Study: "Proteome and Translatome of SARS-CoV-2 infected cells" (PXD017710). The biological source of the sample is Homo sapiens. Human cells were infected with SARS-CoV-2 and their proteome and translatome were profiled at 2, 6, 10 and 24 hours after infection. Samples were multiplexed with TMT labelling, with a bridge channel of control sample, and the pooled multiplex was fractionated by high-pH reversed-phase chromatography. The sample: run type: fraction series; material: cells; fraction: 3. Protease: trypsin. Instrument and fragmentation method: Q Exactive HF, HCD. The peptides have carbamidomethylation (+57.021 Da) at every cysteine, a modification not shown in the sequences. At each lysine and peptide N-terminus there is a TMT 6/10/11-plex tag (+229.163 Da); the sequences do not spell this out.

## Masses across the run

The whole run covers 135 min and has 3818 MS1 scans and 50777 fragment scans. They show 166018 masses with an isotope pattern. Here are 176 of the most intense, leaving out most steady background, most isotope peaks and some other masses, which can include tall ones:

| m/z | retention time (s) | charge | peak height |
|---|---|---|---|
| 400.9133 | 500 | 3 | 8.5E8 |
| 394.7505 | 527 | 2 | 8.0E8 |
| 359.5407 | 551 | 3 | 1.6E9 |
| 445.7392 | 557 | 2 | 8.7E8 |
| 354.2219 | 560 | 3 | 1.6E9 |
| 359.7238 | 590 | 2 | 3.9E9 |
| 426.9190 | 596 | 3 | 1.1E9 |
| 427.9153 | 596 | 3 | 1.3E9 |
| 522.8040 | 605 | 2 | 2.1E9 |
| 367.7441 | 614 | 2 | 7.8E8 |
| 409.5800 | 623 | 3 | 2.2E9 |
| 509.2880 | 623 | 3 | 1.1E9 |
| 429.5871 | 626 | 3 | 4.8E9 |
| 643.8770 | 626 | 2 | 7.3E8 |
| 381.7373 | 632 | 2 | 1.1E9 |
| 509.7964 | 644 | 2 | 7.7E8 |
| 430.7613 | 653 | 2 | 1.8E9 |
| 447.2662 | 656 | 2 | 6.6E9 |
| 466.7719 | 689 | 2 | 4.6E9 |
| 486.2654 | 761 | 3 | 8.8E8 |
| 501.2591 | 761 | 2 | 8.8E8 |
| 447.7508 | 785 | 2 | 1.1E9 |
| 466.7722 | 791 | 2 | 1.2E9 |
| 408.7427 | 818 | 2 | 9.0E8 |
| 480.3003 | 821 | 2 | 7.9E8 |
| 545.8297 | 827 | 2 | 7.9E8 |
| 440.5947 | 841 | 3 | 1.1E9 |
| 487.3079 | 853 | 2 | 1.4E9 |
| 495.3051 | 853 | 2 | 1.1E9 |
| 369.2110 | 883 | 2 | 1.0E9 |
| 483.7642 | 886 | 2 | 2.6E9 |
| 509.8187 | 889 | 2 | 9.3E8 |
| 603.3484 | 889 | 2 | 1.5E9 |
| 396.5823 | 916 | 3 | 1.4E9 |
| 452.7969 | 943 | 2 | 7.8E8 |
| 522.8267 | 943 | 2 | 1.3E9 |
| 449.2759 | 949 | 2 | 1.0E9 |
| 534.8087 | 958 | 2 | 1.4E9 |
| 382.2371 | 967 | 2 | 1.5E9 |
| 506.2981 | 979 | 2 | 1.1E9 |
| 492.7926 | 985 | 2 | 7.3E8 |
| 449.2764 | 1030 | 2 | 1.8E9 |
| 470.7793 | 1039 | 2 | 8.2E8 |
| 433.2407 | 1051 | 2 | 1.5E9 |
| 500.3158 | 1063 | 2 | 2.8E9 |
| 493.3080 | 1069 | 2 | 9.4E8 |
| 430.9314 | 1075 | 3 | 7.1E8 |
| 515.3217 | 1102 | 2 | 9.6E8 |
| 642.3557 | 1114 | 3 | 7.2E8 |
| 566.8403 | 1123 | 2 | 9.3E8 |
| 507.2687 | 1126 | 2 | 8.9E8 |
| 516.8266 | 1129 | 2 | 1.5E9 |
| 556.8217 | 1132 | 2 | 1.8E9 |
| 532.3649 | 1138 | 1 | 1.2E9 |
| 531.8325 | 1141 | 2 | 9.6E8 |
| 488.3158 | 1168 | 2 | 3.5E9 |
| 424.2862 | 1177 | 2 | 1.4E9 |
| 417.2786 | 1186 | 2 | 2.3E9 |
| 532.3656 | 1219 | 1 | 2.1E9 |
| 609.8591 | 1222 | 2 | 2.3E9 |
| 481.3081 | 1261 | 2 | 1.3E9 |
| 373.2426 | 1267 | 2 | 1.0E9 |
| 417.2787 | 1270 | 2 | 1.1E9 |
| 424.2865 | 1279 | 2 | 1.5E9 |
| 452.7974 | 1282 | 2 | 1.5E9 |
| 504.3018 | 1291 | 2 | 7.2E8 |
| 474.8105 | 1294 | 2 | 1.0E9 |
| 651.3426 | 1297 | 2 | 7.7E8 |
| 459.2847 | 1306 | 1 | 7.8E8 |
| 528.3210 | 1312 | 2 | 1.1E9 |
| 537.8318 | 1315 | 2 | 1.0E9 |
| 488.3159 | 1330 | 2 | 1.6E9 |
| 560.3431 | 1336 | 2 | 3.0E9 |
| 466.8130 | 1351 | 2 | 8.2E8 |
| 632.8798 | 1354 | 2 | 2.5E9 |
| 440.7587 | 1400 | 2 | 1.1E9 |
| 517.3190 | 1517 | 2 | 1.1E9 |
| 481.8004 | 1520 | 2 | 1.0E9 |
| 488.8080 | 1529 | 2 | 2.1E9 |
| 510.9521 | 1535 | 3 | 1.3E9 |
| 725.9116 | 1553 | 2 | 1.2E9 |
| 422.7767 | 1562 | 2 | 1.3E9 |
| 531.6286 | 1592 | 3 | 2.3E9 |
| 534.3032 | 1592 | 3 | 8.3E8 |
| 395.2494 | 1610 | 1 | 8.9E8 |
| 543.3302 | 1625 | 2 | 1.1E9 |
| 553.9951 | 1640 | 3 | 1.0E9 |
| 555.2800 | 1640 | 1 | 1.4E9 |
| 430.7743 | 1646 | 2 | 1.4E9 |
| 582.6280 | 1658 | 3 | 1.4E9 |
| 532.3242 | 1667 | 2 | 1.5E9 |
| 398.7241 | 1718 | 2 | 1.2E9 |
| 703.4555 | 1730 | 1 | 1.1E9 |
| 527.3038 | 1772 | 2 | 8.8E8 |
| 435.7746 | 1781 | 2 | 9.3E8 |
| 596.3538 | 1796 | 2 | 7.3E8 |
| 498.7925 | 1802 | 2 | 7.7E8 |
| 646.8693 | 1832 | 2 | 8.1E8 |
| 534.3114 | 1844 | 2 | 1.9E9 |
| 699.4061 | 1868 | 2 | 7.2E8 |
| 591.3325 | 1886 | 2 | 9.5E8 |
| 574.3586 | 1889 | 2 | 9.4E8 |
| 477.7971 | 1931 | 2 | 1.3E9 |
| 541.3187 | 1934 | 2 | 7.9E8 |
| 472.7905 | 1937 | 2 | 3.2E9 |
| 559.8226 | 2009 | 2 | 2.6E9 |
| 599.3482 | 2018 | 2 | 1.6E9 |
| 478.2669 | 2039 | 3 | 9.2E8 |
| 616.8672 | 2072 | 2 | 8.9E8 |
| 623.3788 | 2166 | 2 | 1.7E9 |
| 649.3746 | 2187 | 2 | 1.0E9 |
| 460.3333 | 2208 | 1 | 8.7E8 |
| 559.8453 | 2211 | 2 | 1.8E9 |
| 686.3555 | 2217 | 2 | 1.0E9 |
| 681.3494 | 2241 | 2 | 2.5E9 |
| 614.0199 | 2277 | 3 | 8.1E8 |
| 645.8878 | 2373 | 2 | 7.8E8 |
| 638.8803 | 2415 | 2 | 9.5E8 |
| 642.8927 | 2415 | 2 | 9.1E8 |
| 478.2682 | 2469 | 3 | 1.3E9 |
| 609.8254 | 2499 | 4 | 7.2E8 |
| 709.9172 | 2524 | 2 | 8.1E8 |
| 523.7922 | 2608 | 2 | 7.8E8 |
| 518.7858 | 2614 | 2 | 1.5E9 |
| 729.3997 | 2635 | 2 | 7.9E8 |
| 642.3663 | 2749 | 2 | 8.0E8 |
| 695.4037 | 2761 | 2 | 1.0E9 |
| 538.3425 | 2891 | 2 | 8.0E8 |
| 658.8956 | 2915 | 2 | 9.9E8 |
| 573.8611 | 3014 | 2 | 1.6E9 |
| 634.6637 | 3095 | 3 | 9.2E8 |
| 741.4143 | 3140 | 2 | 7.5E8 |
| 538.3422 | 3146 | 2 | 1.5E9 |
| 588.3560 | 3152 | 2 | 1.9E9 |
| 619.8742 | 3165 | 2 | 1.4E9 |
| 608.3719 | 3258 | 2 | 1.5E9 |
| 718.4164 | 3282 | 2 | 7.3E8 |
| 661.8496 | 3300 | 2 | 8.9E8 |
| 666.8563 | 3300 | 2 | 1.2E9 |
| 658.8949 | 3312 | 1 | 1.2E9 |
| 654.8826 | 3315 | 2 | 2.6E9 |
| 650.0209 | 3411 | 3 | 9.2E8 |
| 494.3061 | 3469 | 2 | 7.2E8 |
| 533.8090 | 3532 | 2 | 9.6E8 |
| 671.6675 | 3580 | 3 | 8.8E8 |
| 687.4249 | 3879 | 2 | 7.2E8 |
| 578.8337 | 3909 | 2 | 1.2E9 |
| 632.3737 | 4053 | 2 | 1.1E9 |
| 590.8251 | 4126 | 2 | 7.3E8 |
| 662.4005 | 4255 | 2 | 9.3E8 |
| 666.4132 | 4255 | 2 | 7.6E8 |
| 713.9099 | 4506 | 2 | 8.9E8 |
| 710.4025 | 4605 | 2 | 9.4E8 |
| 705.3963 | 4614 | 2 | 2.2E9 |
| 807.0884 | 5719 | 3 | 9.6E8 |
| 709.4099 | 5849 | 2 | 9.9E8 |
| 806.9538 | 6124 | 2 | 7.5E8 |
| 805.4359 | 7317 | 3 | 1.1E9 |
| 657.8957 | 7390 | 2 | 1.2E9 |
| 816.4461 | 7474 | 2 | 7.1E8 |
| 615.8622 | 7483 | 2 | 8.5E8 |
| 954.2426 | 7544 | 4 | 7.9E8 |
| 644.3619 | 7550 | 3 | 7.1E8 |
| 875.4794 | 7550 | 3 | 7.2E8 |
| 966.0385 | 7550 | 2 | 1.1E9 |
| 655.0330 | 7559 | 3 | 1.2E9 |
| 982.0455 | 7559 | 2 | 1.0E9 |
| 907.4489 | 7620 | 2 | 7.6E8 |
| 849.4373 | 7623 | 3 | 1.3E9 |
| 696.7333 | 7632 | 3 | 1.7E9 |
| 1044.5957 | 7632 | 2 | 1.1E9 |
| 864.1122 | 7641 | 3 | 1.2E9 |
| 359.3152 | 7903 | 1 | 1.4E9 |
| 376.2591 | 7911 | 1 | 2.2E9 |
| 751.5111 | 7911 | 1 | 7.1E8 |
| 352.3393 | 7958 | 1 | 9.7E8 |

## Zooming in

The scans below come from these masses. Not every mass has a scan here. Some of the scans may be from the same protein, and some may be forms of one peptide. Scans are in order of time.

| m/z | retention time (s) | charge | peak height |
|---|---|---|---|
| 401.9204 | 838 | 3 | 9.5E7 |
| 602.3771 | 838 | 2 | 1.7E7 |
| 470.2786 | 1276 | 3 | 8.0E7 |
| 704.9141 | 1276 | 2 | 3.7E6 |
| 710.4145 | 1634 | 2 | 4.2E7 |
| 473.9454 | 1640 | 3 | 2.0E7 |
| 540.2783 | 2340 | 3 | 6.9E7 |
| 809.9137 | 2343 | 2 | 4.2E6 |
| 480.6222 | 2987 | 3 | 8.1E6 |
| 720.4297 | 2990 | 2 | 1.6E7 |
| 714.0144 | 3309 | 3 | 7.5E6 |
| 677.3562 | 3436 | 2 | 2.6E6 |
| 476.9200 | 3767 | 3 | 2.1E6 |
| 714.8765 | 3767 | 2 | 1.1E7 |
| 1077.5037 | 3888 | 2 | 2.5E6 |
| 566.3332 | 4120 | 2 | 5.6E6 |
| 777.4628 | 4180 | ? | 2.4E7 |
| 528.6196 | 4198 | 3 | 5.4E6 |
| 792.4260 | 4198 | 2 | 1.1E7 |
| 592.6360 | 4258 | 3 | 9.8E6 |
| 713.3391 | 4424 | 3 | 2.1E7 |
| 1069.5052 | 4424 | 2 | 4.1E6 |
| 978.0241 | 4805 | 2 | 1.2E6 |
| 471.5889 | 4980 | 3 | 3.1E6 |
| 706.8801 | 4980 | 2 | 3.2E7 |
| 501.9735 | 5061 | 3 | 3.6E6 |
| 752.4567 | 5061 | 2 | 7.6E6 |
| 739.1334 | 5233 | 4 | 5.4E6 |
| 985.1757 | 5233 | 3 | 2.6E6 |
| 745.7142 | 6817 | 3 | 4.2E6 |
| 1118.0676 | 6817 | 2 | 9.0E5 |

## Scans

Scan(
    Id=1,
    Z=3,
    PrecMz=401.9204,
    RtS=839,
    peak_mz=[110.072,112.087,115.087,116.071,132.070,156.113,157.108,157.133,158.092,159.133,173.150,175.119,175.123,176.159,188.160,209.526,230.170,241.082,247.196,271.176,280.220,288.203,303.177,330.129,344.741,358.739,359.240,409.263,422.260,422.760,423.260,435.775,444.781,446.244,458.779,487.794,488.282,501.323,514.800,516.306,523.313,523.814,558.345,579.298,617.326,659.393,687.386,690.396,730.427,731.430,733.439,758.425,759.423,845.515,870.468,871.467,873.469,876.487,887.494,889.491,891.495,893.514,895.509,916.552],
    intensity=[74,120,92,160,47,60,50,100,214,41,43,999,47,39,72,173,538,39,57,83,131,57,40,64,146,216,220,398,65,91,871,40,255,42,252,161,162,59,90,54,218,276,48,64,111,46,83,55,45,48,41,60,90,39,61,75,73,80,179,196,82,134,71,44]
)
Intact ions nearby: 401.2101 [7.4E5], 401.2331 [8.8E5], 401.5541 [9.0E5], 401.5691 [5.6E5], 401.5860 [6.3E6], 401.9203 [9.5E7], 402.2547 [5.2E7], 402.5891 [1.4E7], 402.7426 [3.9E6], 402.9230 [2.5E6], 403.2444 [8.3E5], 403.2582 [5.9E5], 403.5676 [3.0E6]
Identified fragments: 175.119 y(1) | 288.203 y(2) | 359.240 y(3) | 733.439 y(6) | 845.515 b(5) | 916.552 b(6) | 157.108 y(1)-H2O | 158.092 y(1)-NH3 | 271.176 y(2)-NH3 | 112.087 immonium R-NH3 | 230.170 cleaved tag
ID: LQVFQALR
Posterior probability: 90%
Lower-ranked matches: -

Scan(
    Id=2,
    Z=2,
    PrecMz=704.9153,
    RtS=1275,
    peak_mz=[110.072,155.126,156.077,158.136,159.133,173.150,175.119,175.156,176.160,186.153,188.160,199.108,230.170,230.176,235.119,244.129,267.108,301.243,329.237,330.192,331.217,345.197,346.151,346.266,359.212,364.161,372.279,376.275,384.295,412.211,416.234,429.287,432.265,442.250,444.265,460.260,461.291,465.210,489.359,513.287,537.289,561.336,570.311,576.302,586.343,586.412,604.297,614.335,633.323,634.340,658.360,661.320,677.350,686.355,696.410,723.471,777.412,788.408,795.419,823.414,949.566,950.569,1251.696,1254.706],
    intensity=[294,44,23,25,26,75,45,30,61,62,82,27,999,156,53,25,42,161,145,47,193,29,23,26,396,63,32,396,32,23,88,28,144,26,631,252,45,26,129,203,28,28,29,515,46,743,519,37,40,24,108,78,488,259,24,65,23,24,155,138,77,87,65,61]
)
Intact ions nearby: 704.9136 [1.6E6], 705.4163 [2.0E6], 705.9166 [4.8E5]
Identified fragments: 376.275 y(1) | 489.359 y(2) | 586.412 y(3) | 723.471 y(4) | 949.566 y(6) | 359.212 b(1) | 460.260 b(2) | 686.355 b(4) | 823.414 b(5) | 412.211 b(5)^2 | 442.250 b(2)-H2O | 331.217 a(1) | 432.265 a(2) | 658.360 a(4) | 795.419 a(5) | 346.151 int PEH-H2O | 364.161 int PEH | 465.210 int TPEH | 110.072 immonium H | 230.170 cleaved tag | 950.569 y(6) 13C
ID: ETPEHPLK
Posterior probability: 99%
Lower-ranked matches: -

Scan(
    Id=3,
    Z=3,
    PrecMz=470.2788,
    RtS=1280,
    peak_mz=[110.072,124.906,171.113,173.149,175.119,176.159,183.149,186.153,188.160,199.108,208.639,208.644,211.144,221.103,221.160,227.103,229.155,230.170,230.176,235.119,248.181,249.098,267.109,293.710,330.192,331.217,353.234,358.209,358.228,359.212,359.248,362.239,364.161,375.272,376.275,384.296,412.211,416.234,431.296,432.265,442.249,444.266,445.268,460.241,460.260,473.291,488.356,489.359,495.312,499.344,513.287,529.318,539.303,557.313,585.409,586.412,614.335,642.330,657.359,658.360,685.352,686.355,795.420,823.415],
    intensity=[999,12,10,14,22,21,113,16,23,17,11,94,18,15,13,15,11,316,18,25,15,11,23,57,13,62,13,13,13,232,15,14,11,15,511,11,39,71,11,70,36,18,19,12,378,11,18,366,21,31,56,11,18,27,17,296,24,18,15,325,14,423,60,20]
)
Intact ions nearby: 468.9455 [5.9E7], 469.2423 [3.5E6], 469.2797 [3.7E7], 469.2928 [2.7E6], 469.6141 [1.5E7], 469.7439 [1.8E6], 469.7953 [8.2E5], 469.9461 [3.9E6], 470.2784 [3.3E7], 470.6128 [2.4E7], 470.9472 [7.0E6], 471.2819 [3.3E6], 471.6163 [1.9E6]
Same neutral mass as scan 2, at another charge and at about the same time. The peaks in common include that scan's b(1), b(2), b(4), b(5), b(5)^2, y(1), y(2) and y(3).
Identified fragments: 376.275 y(1) | 489.359 y(2) | 586.412 y(3) | 293.710 y(3)^2 | 362.239 y(4)^2 | 359.212 b(1) | 460.260 b(2) | 557.313 b(3) | 686.355 b(4) | 823.415 b(5) | 412.211 b(5)^2 | 359.248 y(1)-NH3 | 442.249 b(2)-H2O | 539.303 b(3)-H2O | 331.217 a(1) | 432.265 a(2) | 529.318 a(3) | 658.360 a(4) | 795.420 a(5) | 171.113 int TP-CO | 183.149 int PL-CO | 199.108 int TP | 211.144 int PL | 227.103 int PE | 235.119 int HP | 249.098 int EH-H2O | 267.109 int EH | 364.161 int PEH | 110.072 immonium H | 230.170 cleaved tag
ID: ETPEHPLK
Posterior probability: 99%
Lower-ranked matches: -

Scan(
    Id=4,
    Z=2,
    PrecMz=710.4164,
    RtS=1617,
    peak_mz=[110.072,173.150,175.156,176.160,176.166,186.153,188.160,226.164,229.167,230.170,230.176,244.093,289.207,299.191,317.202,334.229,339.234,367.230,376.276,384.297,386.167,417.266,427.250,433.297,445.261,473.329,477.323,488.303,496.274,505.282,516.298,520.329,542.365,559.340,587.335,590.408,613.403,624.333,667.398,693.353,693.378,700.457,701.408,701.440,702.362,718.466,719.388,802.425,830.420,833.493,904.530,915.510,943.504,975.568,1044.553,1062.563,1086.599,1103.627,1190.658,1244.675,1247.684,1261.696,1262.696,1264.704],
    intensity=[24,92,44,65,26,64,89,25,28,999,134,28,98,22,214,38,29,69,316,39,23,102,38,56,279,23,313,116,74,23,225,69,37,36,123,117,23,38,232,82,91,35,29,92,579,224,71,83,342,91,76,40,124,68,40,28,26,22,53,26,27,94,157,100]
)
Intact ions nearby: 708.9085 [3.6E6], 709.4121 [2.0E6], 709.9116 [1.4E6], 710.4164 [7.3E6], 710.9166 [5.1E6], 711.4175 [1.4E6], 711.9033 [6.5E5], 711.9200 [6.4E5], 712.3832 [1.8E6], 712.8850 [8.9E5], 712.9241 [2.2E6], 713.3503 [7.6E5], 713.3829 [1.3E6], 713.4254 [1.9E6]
Identified fragments: 376.276 y(1) | 477.323 y(2) | 590.408 y(3) | 718.466 y(4) | 833.493 y(5) | 904.530 y(6) | 975.568 y(7) | 1103.627 y(8) | 317.202 b(1) | 445.261 b(2) | 516.298 b(3) | 587.335 b(4) | 702.362 b(5) | 830.420 b(6) | 943.504 b(7) | 1044.553 b(8) | 700.457 y(4)-H2O | 701.440 y(4)-NH3 | 1086.599 y(8)-NH3 | 427.250 b(2)-H2O | 289.207 a(1) | 417.266 a(2) | 488.303 a(3) | 559.340 a(4) | 802.425 a(6) | 915.510 a(7) | 701.408 p-H2O^2 | 244.093 int DQ | 386.167 int QAAD | 230.170 cleaved tag
ID: SQAADQITK
Posterior probability: 99%
Lower-ranked matches: -

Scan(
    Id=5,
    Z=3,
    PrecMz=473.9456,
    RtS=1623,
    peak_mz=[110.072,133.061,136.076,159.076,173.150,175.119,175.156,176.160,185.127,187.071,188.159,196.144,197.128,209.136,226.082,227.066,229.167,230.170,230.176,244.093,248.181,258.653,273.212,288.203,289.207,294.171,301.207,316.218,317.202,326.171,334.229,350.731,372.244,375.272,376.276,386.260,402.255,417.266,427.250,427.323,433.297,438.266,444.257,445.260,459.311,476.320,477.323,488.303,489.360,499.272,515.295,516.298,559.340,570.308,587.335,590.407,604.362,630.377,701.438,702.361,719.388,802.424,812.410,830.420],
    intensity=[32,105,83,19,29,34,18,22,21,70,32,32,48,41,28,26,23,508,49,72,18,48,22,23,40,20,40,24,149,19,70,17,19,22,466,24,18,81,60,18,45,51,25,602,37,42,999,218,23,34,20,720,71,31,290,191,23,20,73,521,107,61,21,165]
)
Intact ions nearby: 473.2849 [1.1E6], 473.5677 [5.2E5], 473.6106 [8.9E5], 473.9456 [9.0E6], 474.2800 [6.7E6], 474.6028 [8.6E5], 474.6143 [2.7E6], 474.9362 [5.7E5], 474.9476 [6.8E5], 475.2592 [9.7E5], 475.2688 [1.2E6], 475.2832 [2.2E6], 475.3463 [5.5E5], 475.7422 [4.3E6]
Same neutral mass as scan 4, in a different charge state and at about the same time. Shared peaks include that scan's b(2), b(3), b(4), b(5), b(6), y(1), y(2) and y(3).
Identified fragments: 376.276 y(1) | 477.323 y(2) | 590.407 y(3) | 317.202 b(1) | 445.260 b(2) | 516.298 b(3) | 587.335 b(4) | 702.361 b(5) | 830.420 b(6) | 459.311 y(2)-H2O | 701.438 y(4)-NH3 | 350.731 y(4)-H2O^2 | 444.257 y(6)-NH3^2 | 427.250 b(2)-H2O | 499.272 b(3)-NH3 | 570.308 b(4)-NH3 | 812.410 b(6)-H2O | 289.207 a(1) | 417.266 a(2) | 488.303 a(3) | 559.340 a(4) | 802.424 a(6) | 159.076 int AD-CO | 187.071 int AD | 244.093 int DQ | 230.170 cleaved tag
ID: SQAADQITK
Posterior probability: 99%
Lower-ranked matches: -

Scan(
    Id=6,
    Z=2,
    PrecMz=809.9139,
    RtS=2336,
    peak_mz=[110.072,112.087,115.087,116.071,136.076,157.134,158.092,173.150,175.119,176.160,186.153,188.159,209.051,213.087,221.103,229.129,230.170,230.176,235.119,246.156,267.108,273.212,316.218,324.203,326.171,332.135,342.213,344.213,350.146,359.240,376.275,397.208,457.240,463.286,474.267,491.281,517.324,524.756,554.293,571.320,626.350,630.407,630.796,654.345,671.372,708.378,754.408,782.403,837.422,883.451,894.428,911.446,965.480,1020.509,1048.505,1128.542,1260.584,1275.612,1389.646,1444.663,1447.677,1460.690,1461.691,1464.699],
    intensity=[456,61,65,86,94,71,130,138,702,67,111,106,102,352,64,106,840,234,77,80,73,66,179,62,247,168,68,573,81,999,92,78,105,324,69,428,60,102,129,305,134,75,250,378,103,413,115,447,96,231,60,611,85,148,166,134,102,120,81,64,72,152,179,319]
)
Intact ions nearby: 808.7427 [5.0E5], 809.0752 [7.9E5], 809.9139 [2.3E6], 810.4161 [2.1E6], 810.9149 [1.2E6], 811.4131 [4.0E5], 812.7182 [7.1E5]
Identified fragments: 175.119 y(1) | 246.156 y(2) | 359.240 y(3) | 474.267 y(4) | 571.320 y(5) | 708.378 y(6) | 837.422 y(7) | 965.480 y(8) | 1128.542 y(9) | 1275.612 y(10) | 344.213 b(1) | 491.281 b(2) | 654.345 b(3) | 782.403 b(4) | 911.446 b(5) | 1048.505 b(6) | 524.756 b(6)^2 | 1260.584 b(8) | 630.796 b(8)^2 | 158.092 y(1)-NH3 | 229.129 y(2)-NH3 | 342.213 y(3)-NH3 | 457.240 y(4)-NH3 | 554.293 y(5)-NH3 | 316.218 a(1) | 463.286 a(2) | 626.350 a(3) | 754.408 a(4) | 883.451 a(5) | 1020.509 a(6) | 213.087 int PD | 235.119 int HP | 267.108 int EH | 326.171 int PDL | 350.146 int HPD | 397.208 int PDLA | 110.072 immonium H | 112.087 immonium R-NH3 | 136.076 immonium Y | 230.170 cleaved tag
ID: NFYQEHPDLAR
Posterior probability: 99%
Lower-ranked matches: -

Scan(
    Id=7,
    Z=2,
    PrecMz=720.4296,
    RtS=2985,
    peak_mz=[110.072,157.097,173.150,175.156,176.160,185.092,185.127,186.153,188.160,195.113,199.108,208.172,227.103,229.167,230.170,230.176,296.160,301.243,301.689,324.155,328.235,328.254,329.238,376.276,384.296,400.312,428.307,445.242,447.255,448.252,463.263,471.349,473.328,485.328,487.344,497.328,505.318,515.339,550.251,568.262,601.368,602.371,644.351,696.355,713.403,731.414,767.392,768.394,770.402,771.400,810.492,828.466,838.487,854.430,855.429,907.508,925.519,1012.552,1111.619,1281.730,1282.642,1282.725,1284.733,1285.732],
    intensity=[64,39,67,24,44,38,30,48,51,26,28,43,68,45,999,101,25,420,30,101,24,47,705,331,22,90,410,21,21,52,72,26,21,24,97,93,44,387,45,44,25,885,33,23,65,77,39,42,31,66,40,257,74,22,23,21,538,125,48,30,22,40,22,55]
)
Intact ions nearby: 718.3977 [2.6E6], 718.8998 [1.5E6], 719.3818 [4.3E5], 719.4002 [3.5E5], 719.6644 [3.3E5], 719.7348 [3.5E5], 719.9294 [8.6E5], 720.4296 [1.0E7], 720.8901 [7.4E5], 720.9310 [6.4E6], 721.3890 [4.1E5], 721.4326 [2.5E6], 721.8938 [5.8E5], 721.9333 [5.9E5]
Identified fragments: 376.276 y(1) | 505.318 y(2) | 602.371 y(3) | 731.414 y(4) | 828.466 y(5) | 925.519 y(6) | 463.263 y(6)^2 | 1012.552 y(7) | 1111.619 y(8) | 329.238 b(1) | 428.307 b(2) | 515.339 b(3) | 838.487 b(6) | 713.403 y(4)-H2O | 907.508 y(6)-H2O | 497.328 b(3)-H2O | 301.243 a(1) | 400.312 a(2) | 487.344 a(3) | 810.492 a(6) | 157.097 int SP-CO | 185.092 int SP | 195.113 int PP | 199.108 int PE-CO | 227.103 int PE | 324.155 int PPE | 550.251 int PPEPE | 230.170 cleaved tag
ID: VVSPPEPEK
Posterior probability: 99%
Lower-ranked matches: -

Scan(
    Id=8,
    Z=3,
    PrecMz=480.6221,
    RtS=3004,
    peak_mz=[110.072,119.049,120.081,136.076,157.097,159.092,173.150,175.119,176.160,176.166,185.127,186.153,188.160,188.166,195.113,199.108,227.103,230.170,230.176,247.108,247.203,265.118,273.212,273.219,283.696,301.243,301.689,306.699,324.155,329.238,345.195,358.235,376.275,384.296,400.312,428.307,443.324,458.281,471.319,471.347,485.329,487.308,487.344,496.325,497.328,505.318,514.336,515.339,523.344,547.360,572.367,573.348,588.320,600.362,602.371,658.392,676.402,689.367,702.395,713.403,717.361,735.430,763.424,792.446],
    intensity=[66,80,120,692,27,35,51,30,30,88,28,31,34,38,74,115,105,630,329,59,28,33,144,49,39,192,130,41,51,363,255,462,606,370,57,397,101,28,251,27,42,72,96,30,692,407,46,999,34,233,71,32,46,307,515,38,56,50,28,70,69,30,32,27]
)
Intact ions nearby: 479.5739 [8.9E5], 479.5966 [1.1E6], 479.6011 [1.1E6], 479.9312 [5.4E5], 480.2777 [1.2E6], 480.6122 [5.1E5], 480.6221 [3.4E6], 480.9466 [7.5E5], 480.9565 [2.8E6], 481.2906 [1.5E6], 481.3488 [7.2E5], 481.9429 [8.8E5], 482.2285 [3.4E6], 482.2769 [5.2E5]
The same neutral mass as scan 7, in a different charge state and at about the same time. Recurring here: scan 7's b(1), b(2), b(3), y(1), y(2) and y(3).
Identified fragments: 376.275 y(1) | 505.318 y(2) | 602.371 y(3) | 301.689 y(3)^2 | 329.238 b(1) | 428.307 b(2) | 515.339 b(3) | 487.308 y(2)-H2O | 713.403 y(4)-H2O | 497.328 b(3)-H2O | 301.243 a(1) | 400.312 a(2) | 487.344 a(3) | 195.113 int PP | 199.108 int PE-CO | 227.103 int PE | 324.155 int PPE | 230.170 cleaved tag
ID: VVSPPEPEK
Posterior probability: 99%
Lower-ranked matches: -

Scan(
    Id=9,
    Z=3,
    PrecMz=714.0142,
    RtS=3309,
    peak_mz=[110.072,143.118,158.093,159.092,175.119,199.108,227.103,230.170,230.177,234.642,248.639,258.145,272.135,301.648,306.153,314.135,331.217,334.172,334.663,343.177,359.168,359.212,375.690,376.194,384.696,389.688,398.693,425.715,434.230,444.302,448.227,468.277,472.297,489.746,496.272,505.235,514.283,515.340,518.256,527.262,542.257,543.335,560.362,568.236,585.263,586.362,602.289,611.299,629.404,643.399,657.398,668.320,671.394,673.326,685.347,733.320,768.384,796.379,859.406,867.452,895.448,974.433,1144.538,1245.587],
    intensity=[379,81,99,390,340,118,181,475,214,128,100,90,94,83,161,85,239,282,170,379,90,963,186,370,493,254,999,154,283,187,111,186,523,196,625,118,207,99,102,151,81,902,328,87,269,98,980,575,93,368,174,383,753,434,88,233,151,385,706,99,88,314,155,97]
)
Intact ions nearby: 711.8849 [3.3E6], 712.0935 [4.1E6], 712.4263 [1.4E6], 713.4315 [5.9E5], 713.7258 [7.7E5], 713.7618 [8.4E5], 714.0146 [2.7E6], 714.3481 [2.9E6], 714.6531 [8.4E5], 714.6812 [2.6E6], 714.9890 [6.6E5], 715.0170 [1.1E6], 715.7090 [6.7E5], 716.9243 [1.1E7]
Identified fragments: nothing assigned
ID: no confident match

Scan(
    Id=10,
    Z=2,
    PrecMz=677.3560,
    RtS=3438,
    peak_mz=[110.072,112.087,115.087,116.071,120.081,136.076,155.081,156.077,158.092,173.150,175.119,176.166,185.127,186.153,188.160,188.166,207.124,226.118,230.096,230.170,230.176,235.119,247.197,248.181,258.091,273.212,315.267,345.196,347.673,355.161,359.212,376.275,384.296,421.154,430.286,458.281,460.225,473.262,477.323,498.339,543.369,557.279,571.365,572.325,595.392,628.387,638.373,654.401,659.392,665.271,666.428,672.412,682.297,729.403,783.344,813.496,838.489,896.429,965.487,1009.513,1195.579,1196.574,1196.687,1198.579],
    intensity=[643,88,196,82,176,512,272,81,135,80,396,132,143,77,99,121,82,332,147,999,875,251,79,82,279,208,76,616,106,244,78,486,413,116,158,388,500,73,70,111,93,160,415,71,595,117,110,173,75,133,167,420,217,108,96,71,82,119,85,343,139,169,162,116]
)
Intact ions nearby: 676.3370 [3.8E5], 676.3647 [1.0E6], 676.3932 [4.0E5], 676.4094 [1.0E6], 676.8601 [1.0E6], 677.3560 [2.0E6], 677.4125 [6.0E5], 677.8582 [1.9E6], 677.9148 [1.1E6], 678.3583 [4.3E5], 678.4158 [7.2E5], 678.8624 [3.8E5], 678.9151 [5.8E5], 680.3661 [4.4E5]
Identified fragments: 175.119 y(1) | 682.297 y(5) | 783.344 y(6) | 896.429 y(7) | 1009.513 y(8) | 345.196 b(1) | 458.281 b(2) | 571.365 b(3) | 672.412 b(4) | 158.092 y(1)-NH3 | 665.271 y(5)-NH3 | 654.401 b(4)-H2O | 430.286 a(2) | 543.369 a(3) | 421.154 int PCY | 112.087 immonium R-NH3 | 136.076 immonium Y | 230.170 cleaved tag
ID: DLLTPCYSR
Posterior probability: 99%
Lower-ranked matches: -

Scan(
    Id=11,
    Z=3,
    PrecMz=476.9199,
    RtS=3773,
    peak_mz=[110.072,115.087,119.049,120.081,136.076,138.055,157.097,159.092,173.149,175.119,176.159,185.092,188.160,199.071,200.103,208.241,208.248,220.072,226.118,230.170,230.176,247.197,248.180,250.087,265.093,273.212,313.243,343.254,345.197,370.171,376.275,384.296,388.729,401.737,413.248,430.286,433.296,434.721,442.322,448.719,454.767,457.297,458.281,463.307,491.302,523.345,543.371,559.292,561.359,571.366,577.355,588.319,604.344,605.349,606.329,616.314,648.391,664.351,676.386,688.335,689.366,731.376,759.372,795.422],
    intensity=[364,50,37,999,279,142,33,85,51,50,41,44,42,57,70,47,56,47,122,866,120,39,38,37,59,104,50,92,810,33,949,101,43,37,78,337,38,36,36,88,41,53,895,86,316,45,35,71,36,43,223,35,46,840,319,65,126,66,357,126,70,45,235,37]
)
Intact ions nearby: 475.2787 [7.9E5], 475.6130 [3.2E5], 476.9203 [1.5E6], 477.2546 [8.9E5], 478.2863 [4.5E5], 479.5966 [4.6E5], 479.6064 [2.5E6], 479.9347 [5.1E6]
Identified fragments: 376.275 y(1) | 491.302 y(2) | 606.329 y(3) | 345.197 b(1) | 458.281 b(2) | 605.349 b(3) | 676.386 b(4) | 588.319 y(3)-H2O | 689.366 y(4)-CH4SO | 430.286 a(2) | 577.355 a(3) | 648.391 a(4) | 120.081 immonium F | 230.170 cleaved tag
ID: DIFAM[+15.9949]DDK
Posterior probability: 99%
Lower-ranked matches: -

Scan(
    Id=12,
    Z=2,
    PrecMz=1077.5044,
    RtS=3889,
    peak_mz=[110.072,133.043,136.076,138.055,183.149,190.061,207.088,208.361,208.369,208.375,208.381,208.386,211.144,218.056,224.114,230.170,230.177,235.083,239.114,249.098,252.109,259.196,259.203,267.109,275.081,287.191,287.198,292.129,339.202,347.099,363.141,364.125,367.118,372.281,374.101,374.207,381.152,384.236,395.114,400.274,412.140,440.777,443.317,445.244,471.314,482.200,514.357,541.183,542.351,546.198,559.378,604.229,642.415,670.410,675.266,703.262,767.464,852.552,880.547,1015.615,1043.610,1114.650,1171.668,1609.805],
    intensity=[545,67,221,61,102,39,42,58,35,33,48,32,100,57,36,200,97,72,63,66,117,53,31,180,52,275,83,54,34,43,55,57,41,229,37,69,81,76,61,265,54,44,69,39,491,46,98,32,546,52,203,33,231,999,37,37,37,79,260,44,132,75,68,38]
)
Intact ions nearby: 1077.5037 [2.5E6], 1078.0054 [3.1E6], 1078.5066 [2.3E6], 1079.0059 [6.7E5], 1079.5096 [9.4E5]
Identified fragments: 546.198 y(4) | 287.191 b(1) | 400.274 b(2) | 471.314 b(3) | 542.351 b(4) | 670.410 b(5) | 767.464 b(6) | 880.547 b(7) | 1043.610 b(8) | 1114.650 b(9) | 1171.668 b(10) | 482.200 y(4)-CH4SO | 259.196 a(1) | 372.281 a(2) | 443.317 a(3) | 514.357 a(4) | 642.415 a(5) | 852.552 a(7) | 1015.615 a(8) | 183.149 int PL-CO | 211.144 int PL | 224.114 int NH-CO | 239.114 int HE-CO | 249.098 int HE-H2O | 252.109 int NH | 267.109 int HE | 275.081 int CN | 292.129 int YAG | 339.202 int QPL | 363.141 int NHE-H2O | 374.207 int PLY | 381.152 int NHE | 412.140 int CNH | 445.244 int PLYA | 541.183 int CNHE | 110.072 immonium H | 133.043 immonium C(cam) | 136.076 immonium Y | 230.170 cleaved tag
ID: GIAAQPLYAGYCNHENM[+15.9949]
Posterior probability: 75%
Lower-ranked matches: GIAAQPLYAGYCNH[+15.9949]ENM (20%)
The peaks do not settle the modification site.

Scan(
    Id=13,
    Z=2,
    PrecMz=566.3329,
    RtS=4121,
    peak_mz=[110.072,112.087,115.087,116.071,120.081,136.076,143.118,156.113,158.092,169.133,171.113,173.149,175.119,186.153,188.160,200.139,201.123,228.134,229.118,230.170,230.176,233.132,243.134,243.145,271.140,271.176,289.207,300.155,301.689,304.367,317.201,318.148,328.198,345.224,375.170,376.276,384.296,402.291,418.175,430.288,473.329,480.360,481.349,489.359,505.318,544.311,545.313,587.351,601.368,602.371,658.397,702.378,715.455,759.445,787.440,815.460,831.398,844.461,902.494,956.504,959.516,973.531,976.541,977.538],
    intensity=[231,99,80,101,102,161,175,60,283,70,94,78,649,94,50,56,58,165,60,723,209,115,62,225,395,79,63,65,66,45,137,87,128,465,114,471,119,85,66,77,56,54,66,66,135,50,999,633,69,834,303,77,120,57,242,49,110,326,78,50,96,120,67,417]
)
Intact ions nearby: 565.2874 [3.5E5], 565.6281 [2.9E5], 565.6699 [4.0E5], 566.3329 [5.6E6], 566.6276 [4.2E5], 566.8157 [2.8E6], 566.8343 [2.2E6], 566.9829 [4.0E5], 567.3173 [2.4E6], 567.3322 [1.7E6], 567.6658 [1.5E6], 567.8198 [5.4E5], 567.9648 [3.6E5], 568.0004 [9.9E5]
Identified fragments: 175.119 y(1) | 345.224 y(3) | 587.351 y(5) | 702.378 y(6) | 815.460 y(7) | 317.201 b(1) | 430.288 b(2) | 545.313 b(3) | 658.397 b(4) | 787.440 b(5) | 844.461 b(6) | 158.092 y(1)-NH3 | 271.176 y(2)-NH3 | 328.198 y(3)-NH3 | 289.207 a(1) | 402.291 a(2) | 759.445 a(5) | 300.155 int LEG | 112.087 immonium R-NH3 | 230.170 cleaved tag
ID: SLDLEGLR
Posterior probability: 99%
Lower-ranked matches: -

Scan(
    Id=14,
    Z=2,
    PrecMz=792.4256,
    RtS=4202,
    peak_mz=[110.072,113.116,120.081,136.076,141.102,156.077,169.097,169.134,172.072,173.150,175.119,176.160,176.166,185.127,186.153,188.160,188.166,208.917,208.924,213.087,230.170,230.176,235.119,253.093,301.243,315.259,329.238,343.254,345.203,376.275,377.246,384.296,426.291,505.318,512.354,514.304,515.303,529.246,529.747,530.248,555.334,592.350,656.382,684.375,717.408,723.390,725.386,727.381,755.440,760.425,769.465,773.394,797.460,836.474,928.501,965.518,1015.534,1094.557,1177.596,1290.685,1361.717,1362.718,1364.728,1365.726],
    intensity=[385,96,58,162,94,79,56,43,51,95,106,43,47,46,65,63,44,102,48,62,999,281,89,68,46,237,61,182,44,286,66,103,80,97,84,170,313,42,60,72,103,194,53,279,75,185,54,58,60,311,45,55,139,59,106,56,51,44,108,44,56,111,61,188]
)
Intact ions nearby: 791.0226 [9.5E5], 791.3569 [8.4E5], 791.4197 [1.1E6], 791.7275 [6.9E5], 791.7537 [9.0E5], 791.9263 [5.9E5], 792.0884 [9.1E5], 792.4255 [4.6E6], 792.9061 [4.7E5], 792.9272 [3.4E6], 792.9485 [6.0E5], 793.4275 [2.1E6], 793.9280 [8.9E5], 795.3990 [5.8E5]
Identified fragments: 376.275 y(1) | 505.318 y(2) | 592.350 y(3) | 723.390 y(4) | 836.474 y(5) | 965.518 y(6) | 1094.557 y(7) | 343.254 b(1) | 1177.596 y(8)-CH4SO | 426.291 b(2)-CH4SO | 555.334 b(3)-CH4SO | 684.375 b(4)-CH4SO | 797.460 b(5)-CH4SO | 928.501 b(6)-CH4SO | 1015.534 b(7)-CH4SO | 315.259 a(1) | 760.425 p-CH4SO^2 | 230.170 cleaved tag
ID: LM[+15.9949]EEIMSEK
Posterior probability: 99%
Lower-ranked matches: -

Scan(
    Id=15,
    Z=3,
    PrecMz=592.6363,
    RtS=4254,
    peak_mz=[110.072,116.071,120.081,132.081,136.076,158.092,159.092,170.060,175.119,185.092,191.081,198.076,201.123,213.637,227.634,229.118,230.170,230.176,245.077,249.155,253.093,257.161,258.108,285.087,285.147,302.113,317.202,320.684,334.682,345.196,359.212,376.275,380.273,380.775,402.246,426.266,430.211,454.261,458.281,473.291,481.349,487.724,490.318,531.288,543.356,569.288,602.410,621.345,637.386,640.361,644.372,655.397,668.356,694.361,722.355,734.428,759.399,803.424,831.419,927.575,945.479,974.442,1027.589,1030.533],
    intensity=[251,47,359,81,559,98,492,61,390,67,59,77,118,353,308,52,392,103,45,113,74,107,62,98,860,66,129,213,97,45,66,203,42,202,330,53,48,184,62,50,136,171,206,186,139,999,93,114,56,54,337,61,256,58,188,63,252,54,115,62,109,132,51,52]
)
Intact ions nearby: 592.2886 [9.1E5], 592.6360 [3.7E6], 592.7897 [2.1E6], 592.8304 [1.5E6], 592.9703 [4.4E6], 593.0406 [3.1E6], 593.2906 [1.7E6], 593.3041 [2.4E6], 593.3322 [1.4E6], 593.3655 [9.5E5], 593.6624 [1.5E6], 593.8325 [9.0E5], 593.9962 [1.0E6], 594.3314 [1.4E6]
Identified fragments: 175.119 y(1) | 402.246 y(4) | 531.288 y(5) | 644.372 y(6) | 759.399 y(7) | 945.479 y(8) | 317.202 b(1) | 454.261 b(2) | 227.634 b(2)^2 | 569.288 b(3) | 285.147 b(3)^2 | 668.356 b(4) | 334.682 b(4)^2 | 831.419 b(5) | 158.092 y(1)-NH3 | 257.161 y(2)-NH3 | 426.266 a(2) | 640.361 a(4) | 803.424 a(5) | 201.123 int DI-CO | 229.118 int DI | 253.093 int HD | 258.108 int EGA | 302.113 int WD | 110.072 immonium H | 136.076 immonium Y | 159.092 immonium W | 230.170 cleaved tag
ID: SHDVYWDIEGAVR
Posterior probability: 99%
Lower-ranked matches: -

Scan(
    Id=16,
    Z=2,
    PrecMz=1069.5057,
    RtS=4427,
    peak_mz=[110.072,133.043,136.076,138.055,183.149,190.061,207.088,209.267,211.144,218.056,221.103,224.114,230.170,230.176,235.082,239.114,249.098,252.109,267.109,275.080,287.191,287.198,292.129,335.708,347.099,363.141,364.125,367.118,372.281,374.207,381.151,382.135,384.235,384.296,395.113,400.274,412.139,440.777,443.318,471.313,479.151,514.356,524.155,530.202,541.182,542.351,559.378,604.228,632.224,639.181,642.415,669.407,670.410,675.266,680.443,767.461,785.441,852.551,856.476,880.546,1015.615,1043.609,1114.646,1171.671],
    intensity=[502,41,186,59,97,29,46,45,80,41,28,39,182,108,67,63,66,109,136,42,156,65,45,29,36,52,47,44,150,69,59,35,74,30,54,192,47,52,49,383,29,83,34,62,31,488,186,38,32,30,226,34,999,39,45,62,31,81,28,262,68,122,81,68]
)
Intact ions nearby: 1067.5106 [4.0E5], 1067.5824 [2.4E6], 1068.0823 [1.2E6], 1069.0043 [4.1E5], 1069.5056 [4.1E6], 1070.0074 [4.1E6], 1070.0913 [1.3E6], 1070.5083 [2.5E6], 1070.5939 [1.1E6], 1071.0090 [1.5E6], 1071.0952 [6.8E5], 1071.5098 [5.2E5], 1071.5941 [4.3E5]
Identified fragments: 530.202 y(4) | 287.191 b(1) | 400.274 b(2) | 471.313 b(3) | 542.351 b(4) | 670.410 b(5) | 767.461 b(6) | 880.546 b(7) | 1043.609 b(8) | 1114.646 b(9) | 1171.671 b(10) | 372.281 a(2) | 443.318 a(3) | 514.356 a(4) | 642.415 a(5) | 852.551 a(7) | 1015.615 a(8) | 183.149 int PL-CO | 211.144 int PL | 224.114 int NH-CO | 239.114 int HE-CO | 249.098 int HE-H2O | 252.109 int NH | 267.109 int HE | 275.080 int CN | 292.129 int YAG | 363.141 int NHE-H2O | 374.207 int PLY | 381.151 int NHE | 412.139 int CNH | 541.182 int CNHE | 110.072 immonium H | 133.043 immonium C(cam) | 136.076 immonium Y | 230.170 cleaved tag
ID: GIAAQPLYAGYCNHENM
Posterior probability: 99%
Lower-ranked matches: -

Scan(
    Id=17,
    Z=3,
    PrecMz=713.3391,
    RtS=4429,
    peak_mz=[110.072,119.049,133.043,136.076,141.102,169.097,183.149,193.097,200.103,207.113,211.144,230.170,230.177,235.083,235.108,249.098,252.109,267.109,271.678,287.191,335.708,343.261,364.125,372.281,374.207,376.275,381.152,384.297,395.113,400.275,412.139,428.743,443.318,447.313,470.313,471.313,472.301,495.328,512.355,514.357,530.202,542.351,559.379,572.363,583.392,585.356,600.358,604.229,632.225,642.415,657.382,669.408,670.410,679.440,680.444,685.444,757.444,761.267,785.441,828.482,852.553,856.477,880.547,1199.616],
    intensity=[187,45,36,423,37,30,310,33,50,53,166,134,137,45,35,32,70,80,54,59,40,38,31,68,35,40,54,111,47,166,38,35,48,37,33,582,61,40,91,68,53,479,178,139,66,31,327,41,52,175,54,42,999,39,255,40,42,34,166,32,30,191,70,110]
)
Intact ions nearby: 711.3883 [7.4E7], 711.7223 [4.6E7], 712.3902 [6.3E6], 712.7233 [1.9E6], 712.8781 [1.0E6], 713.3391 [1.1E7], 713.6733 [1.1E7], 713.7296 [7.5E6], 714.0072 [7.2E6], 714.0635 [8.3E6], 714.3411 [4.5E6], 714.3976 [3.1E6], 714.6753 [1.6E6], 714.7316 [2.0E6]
Same neutral mass as scan 16, in a different charge state and at about the same time. Shared peaks include that scan's b(1), b(2), b(3), b(4), b(5), b(7) and y(4).
Identified fragments: 530.202 y(4) | 287.191 b(1) | 400.275 b(2) | 471.313 b(3) | 542.351 b(4) | 670.410 b(5) | 880.547 b(7) | 372.281 a(2) | 443.318 a(3) | 514.357 a(4) | 642.415 a(5) | 852.553 a(7) | 183.149 int PL-CO | 200.103 int AQ | 207.113 int YA-CO | 211.144 int PL | 235.108 int YA | 249.098 int HE-H2O | 252.109 int NH | 267.109 int HE | 374.207 int PLY | 381.152 int NHE | 412.139 int CNH | 110.072 immonium H | 133.043 immonium C(cam) | 136.076 immonium Y | 230.170 cleaved tag
ID: GIAAQPLYAGYCNHENM
Posterior probability: 90%
Lower-ranked matches: -

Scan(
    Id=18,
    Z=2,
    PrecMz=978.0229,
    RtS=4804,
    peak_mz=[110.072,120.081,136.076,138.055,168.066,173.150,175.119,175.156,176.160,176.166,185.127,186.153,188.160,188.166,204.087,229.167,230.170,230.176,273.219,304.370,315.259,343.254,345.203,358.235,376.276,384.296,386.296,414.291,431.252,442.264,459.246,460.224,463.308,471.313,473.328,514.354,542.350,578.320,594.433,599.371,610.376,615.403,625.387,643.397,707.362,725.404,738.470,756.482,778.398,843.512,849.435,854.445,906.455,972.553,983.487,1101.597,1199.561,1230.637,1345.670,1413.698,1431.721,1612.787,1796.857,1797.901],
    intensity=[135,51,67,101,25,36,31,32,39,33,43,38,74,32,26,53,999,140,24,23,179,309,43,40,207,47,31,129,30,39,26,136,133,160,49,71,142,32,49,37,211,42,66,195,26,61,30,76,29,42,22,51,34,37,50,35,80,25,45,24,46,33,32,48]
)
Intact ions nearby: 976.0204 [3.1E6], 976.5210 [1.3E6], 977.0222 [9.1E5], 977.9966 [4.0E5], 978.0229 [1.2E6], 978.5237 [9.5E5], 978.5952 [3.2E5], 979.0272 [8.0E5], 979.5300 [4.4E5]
Identified fragments: 376.276 y(1) | 463.308 y(2) | 610.376 y(3) | 725.404 y(4) | 854.445 y(5) | 983.487 y(6) | 1199.561 y(8) | 1413.698 y(10) | 1612.787 y(13) | 343.254 b(1) | 414.291 b(2) | 471.313 b(3) | 542.350 b(4) | 643.397 b(5) | 756.482 b(6) | 843.512 b(7) | 972.553 b(8) | 1101.597 b(9) | 1230.637 b(10) | 1345.670 b(11) | 625.387 b(5)-H2O | 738.470 b(6)-H2O | 315.259 a(1) | 386.296 a(2) | 514.354 a(4) | 615.403 a(5) | 120.081 immonium F | 230.170 cleaved tag
ID: LAGATISEEEDFSK
Posterior probability: 99%
Lower-ranked matches: -

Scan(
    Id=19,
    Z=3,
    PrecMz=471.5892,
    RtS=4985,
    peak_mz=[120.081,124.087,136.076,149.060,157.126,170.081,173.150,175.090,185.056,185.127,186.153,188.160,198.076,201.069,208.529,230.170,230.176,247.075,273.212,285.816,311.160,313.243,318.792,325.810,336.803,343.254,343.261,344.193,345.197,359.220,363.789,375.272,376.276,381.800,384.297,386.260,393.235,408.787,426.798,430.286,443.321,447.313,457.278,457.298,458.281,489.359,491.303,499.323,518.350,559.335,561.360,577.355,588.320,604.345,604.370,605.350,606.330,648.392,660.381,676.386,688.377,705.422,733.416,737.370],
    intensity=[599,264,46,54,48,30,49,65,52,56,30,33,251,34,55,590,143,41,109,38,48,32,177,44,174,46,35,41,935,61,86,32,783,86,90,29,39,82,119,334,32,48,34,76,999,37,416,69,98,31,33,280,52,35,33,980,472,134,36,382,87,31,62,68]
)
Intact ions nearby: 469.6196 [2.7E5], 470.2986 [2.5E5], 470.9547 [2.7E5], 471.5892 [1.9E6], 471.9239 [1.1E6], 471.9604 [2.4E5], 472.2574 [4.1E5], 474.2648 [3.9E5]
Relative to scan 11, the neutral mass is about 15.99 Da lighter. The peaks in common include that scan's b(1), b(2), b(3), b(4), y(1), y(2) and y(3).
Identified fragments: 376.276 y(1) | 491.303 y(2) | 606.330 y(3) | 737.370 y(4) | 345.197 b(1) | 458.281 b(2) | 605.350 b(3) | 676.386 b(4) | 588.320 y(3)-H2O | 430.286 a(2) | 577.355 a(3) | 648.392 a(4) | 247.075 int MD | 120.081 immonium F | 230.170 cleaved tag
ID: DIFAMDDK
Posterior probability: 99%
Lower-ranked matches: -

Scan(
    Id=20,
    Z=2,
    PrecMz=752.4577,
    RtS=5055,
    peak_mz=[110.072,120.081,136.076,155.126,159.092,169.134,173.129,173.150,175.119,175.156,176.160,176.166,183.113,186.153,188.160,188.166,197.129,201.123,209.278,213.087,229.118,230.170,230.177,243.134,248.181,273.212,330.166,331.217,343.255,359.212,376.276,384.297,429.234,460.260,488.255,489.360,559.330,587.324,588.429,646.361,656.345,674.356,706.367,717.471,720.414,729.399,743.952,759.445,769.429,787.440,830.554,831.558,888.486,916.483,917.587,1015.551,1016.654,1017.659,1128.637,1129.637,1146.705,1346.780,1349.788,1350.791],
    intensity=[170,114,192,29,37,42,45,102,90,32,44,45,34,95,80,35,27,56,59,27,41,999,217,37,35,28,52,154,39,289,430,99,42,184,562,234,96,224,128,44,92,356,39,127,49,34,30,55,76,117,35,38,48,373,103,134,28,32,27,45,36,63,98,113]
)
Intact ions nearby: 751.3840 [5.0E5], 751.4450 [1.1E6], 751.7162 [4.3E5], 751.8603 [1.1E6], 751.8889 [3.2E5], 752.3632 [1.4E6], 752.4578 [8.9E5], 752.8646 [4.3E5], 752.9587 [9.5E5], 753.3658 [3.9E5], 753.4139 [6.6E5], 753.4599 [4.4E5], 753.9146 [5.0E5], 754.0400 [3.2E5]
Identified fragments: 376.276 y(1) | 489.360 y(2) | 588.429 y(3) | 717.471 y(4) | 830.554 y(5) | 917.587 y(6) | 1016.654 y(7) | 359.212 b(1) | 488.255 b(2) | 587.324 b(3) | 674.356 b(4) | 787.440 b(5) | 916.483 b(6) | 1015.551 b(7) | 1128.637 b(8) | 656.345 b(4)-H2O | 769.429 b(5)-H2O | 331.217 a(1) | 460.260 a(2) | 559.330 a(3) | 646.361 a(4) | 759.445 a(5) | 888.486 a(6) | 173.129 int SI-CO | 183.113 int SI-H2O | 201.123 int SI | 229.118 int EV | 243.134 int IE | 330.166 int SIE | 429.234 int EVSI | 230.170 cleaved tag | 1017.659 y(7) 13C
ID: EEVSIEVLK
Posterior probability: 99%
Lower-ranked matches: -

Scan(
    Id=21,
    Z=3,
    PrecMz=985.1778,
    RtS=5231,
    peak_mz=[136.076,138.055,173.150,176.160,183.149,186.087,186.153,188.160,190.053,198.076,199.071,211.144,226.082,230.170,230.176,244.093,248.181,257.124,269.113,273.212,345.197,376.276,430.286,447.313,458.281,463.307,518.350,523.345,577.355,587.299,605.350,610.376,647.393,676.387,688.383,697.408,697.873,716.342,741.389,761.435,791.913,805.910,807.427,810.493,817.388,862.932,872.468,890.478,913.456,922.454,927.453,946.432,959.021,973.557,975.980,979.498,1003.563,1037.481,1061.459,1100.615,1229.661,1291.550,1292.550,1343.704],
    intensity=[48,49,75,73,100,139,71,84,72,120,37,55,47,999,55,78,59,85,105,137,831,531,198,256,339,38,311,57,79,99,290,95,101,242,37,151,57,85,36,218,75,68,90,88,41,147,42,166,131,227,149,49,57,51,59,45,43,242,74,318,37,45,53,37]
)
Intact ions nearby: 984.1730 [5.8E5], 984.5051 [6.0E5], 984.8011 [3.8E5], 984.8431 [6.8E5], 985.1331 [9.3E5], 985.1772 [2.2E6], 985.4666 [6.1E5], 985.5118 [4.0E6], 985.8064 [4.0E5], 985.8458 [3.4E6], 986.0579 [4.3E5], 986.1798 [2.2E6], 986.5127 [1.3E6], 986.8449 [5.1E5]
Relative to scan 19, this peptide measures about 1540.77 Da heavier. Shared peaks include that scan's b(1), b(2), b(3), b(4) and y(1).
Identified fragments: 376.276 y(1) | 447.313 y(2) | 518.350 y(3) | 647.393 y(4) | 761.435 y(5) | 890.478 y(6) | 1003.563 y(7) | 1100.615 y(8) | 1229.661 y(9) | 1343.704 y(10) | 959.021 y(13)^2 | 345.197 b(1) | 458.281 b(2) | 605.350 b(3) | 676.387 b(4) | 807.427 b(5) | 922.454 b(6) | 1037.481 b(7) | 697.873 b(8)^2 | 741.389 b(9)^2 | 805.910 b(10)^2 | 862.932 b(11)^2 | 927.453 b(12)^2 | 975.980 b(13)^2 | 872.468 y(6)-H2O | 430.286 a(2) | 577.355 a(3) | 979.498 p-NH3^3 | 183.149 int PI-CO | 211.144 int PI | 226.082 int EN-H2O | 244.093 int EN | 688.383 int KSEN | 230.170 cleaved tag
ID: DIFAMDDKSENEPIENEAAK
Posterior probability: 99%
Lower-ranked matches: -

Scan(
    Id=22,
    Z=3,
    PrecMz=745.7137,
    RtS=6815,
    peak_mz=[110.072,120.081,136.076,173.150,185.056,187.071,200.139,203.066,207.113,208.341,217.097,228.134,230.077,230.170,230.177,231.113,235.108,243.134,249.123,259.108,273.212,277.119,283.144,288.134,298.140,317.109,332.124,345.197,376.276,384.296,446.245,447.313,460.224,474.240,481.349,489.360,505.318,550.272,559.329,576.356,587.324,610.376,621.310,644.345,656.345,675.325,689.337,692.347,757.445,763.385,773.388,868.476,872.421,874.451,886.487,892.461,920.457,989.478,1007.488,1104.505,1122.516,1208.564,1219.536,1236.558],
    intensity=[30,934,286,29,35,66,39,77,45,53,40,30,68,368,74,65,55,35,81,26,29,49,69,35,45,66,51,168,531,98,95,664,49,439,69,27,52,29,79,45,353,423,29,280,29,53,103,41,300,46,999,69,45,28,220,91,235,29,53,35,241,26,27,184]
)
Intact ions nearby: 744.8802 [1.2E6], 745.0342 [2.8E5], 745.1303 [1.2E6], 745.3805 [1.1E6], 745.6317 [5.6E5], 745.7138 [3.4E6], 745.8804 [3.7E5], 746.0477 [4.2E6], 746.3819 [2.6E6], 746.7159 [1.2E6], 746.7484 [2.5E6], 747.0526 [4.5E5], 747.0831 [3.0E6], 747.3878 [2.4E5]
Identified fragments: 376.276 y(1) | 447.313 y(2) | 610.376 y(3) | 757.445 y(4) | 886.487 y(5) | 550.272 y(12)^3 | 345.197 b(1) | 474.240 b(2) | 587.324 b(3) | 644.345 b(4) | 773.388 b(5) | 920.457 b(6) | 1007.488 b(7) | 1122.516 b(8) | 1236.558 b(9) | 868.476 y(5)-H2O | 989.478 b(7)-H2O | 1104.505 b(8)-H2O | 1219.536 b(9)-NH3 | 446.245 a(2) | 559.329 a(3) | 892.461 a(6) | 1208.564 a(9) | 185.056 int SD-H2O | 187.071 int GE | 200.139 int NI-CO | 203.066 int SD | 207.113 int FS-CO | 217.097 int FS-H2O | 228.134 int NI | 230.077 int DN | 235.108 int FS | 243.134 int EI | 249.123 int EF-CO | 259.108 int EF-H2O | 277.119 int EF | 317.109 int SDN | 120.081 immonium F | 136.076 immonium Y | 230.170 cleaved tag
ID: DEIGEFSDNIEFYAK
Posterior probability: 99%
Lower-ranked matches: -

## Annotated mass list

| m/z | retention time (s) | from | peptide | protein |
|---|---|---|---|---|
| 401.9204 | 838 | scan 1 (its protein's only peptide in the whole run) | LQVFQALR | H6PD (rests on one peptide) |
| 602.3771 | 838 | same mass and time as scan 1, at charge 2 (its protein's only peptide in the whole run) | LQVFQALR | H6PD (rests on one peptide) |
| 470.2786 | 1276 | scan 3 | ETPEHPLK | CCAR2 |
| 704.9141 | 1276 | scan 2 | ETPEHPLK | CCAR2 |
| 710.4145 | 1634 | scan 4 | SQAADQITK | SUCLG2 |
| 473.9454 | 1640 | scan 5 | SQAADQITK | SUCLG2 |
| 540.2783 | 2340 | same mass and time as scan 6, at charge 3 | NFYQEHPDLAR | DDX5 |
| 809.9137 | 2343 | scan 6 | NFYQEHPDLAR | DDX5 |
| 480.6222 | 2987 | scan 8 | VVSPPEPEK | CCAR2 |
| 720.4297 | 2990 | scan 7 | VVSPPEPEK | CCAR2 |
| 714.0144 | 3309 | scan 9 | unlabelled | - |
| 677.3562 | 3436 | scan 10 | DLLTPCYSR | HEXB |
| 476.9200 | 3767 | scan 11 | DIFAM[+15.9949]DDK | SUCLG2 |
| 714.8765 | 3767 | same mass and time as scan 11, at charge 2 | DIFAM[+15.9949]DDK | SUCLG2 |
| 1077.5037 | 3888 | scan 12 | GIAAQPLYAGYCNHENM[+15.9949] (site uncertain) | HEXB |
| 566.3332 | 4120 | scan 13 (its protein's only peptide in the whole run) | SLDLEGLR | BRAT1 (rests on one peptide) |
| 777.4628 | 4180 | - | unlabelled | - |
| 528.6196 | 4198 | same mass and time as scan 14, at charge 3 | LM[+15.9949]EEIMSEK | DDX5 |
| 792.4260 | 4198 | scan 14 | LM[+15.9949]EEIMSEK | DDX5 |
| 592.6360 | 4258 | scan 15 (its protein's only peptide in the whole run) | SHDVYWDIEGAVR | PIGS (rests on one peptide) |
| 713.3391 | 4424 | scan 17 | GIAAQPLYAGYCNHENM | HEXB |
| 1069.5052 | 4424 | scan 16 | GIAAQPLYAGYCNHENM | HEXB |
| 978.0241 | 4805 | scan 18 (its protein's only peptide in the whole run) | LAGATISEEEDFSK | ITGB6 (rests on one peptide) |
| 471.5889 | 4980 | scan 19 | DIFAMDDK | SUCLG2 |
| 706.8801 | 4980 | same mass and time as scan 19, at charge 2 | DIFAMDDK | SUCLG2 |
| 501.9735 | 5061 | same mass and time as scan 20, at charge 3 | EEVSIEVLK | NUP107 |
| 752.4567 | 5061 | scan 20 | EEVSIEVLK | NUP107 |
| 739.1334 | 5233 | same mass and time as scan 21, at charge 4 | DIFAMDDKSENEPIENEAAK | SUCLG2 |
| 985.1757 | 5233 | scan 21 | DIFAMDDKSENEPIENEAAK | SUCLG2 |
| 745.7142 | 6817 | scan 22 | DEIGEFSDNIEFYAK | NUP107 |
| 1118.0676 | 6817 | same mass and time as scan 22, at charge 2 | DEIGEFSDNIEFYAK | NUP107 |

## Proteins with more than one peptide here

- Scans 2, 3, 7 and 8: 2 peptides of Cell cycle and apoptosis regulator protein 2 (CCAR2, Q8N163). These scans cover residues 337-344 and 567-575 of its 923 residues.
- Scans 4, 5, 11, 19 and 21: 3 peptides of Succinate--CoA ligase [GDP-forming] subunit beta, mitochondrial (SUCLG2, Q96I99). These scans cover residues 219-227 and 272-291 of its 432 residues.
- Scans 6 and 14: 2 peptides of Probable ATP-dependent RNA helicase DDX5 (DDX5, P17844). These scans cover residues 57-67 and 332-340 of its 614 residues.
- Scans 10, 12, 16 and 17: 2 peptides of Beta-hexosaminidase subunit beta (HEXB, P07686). These scans cover residues 304-312 and 540-556 of its 556 residues.
- Scans 20 and 22: 2 peptides of Nuclear pore complex protein Nup107 (NUP107, P57740). These scans cover residues 279-293 and 566-574 of its 925 residues.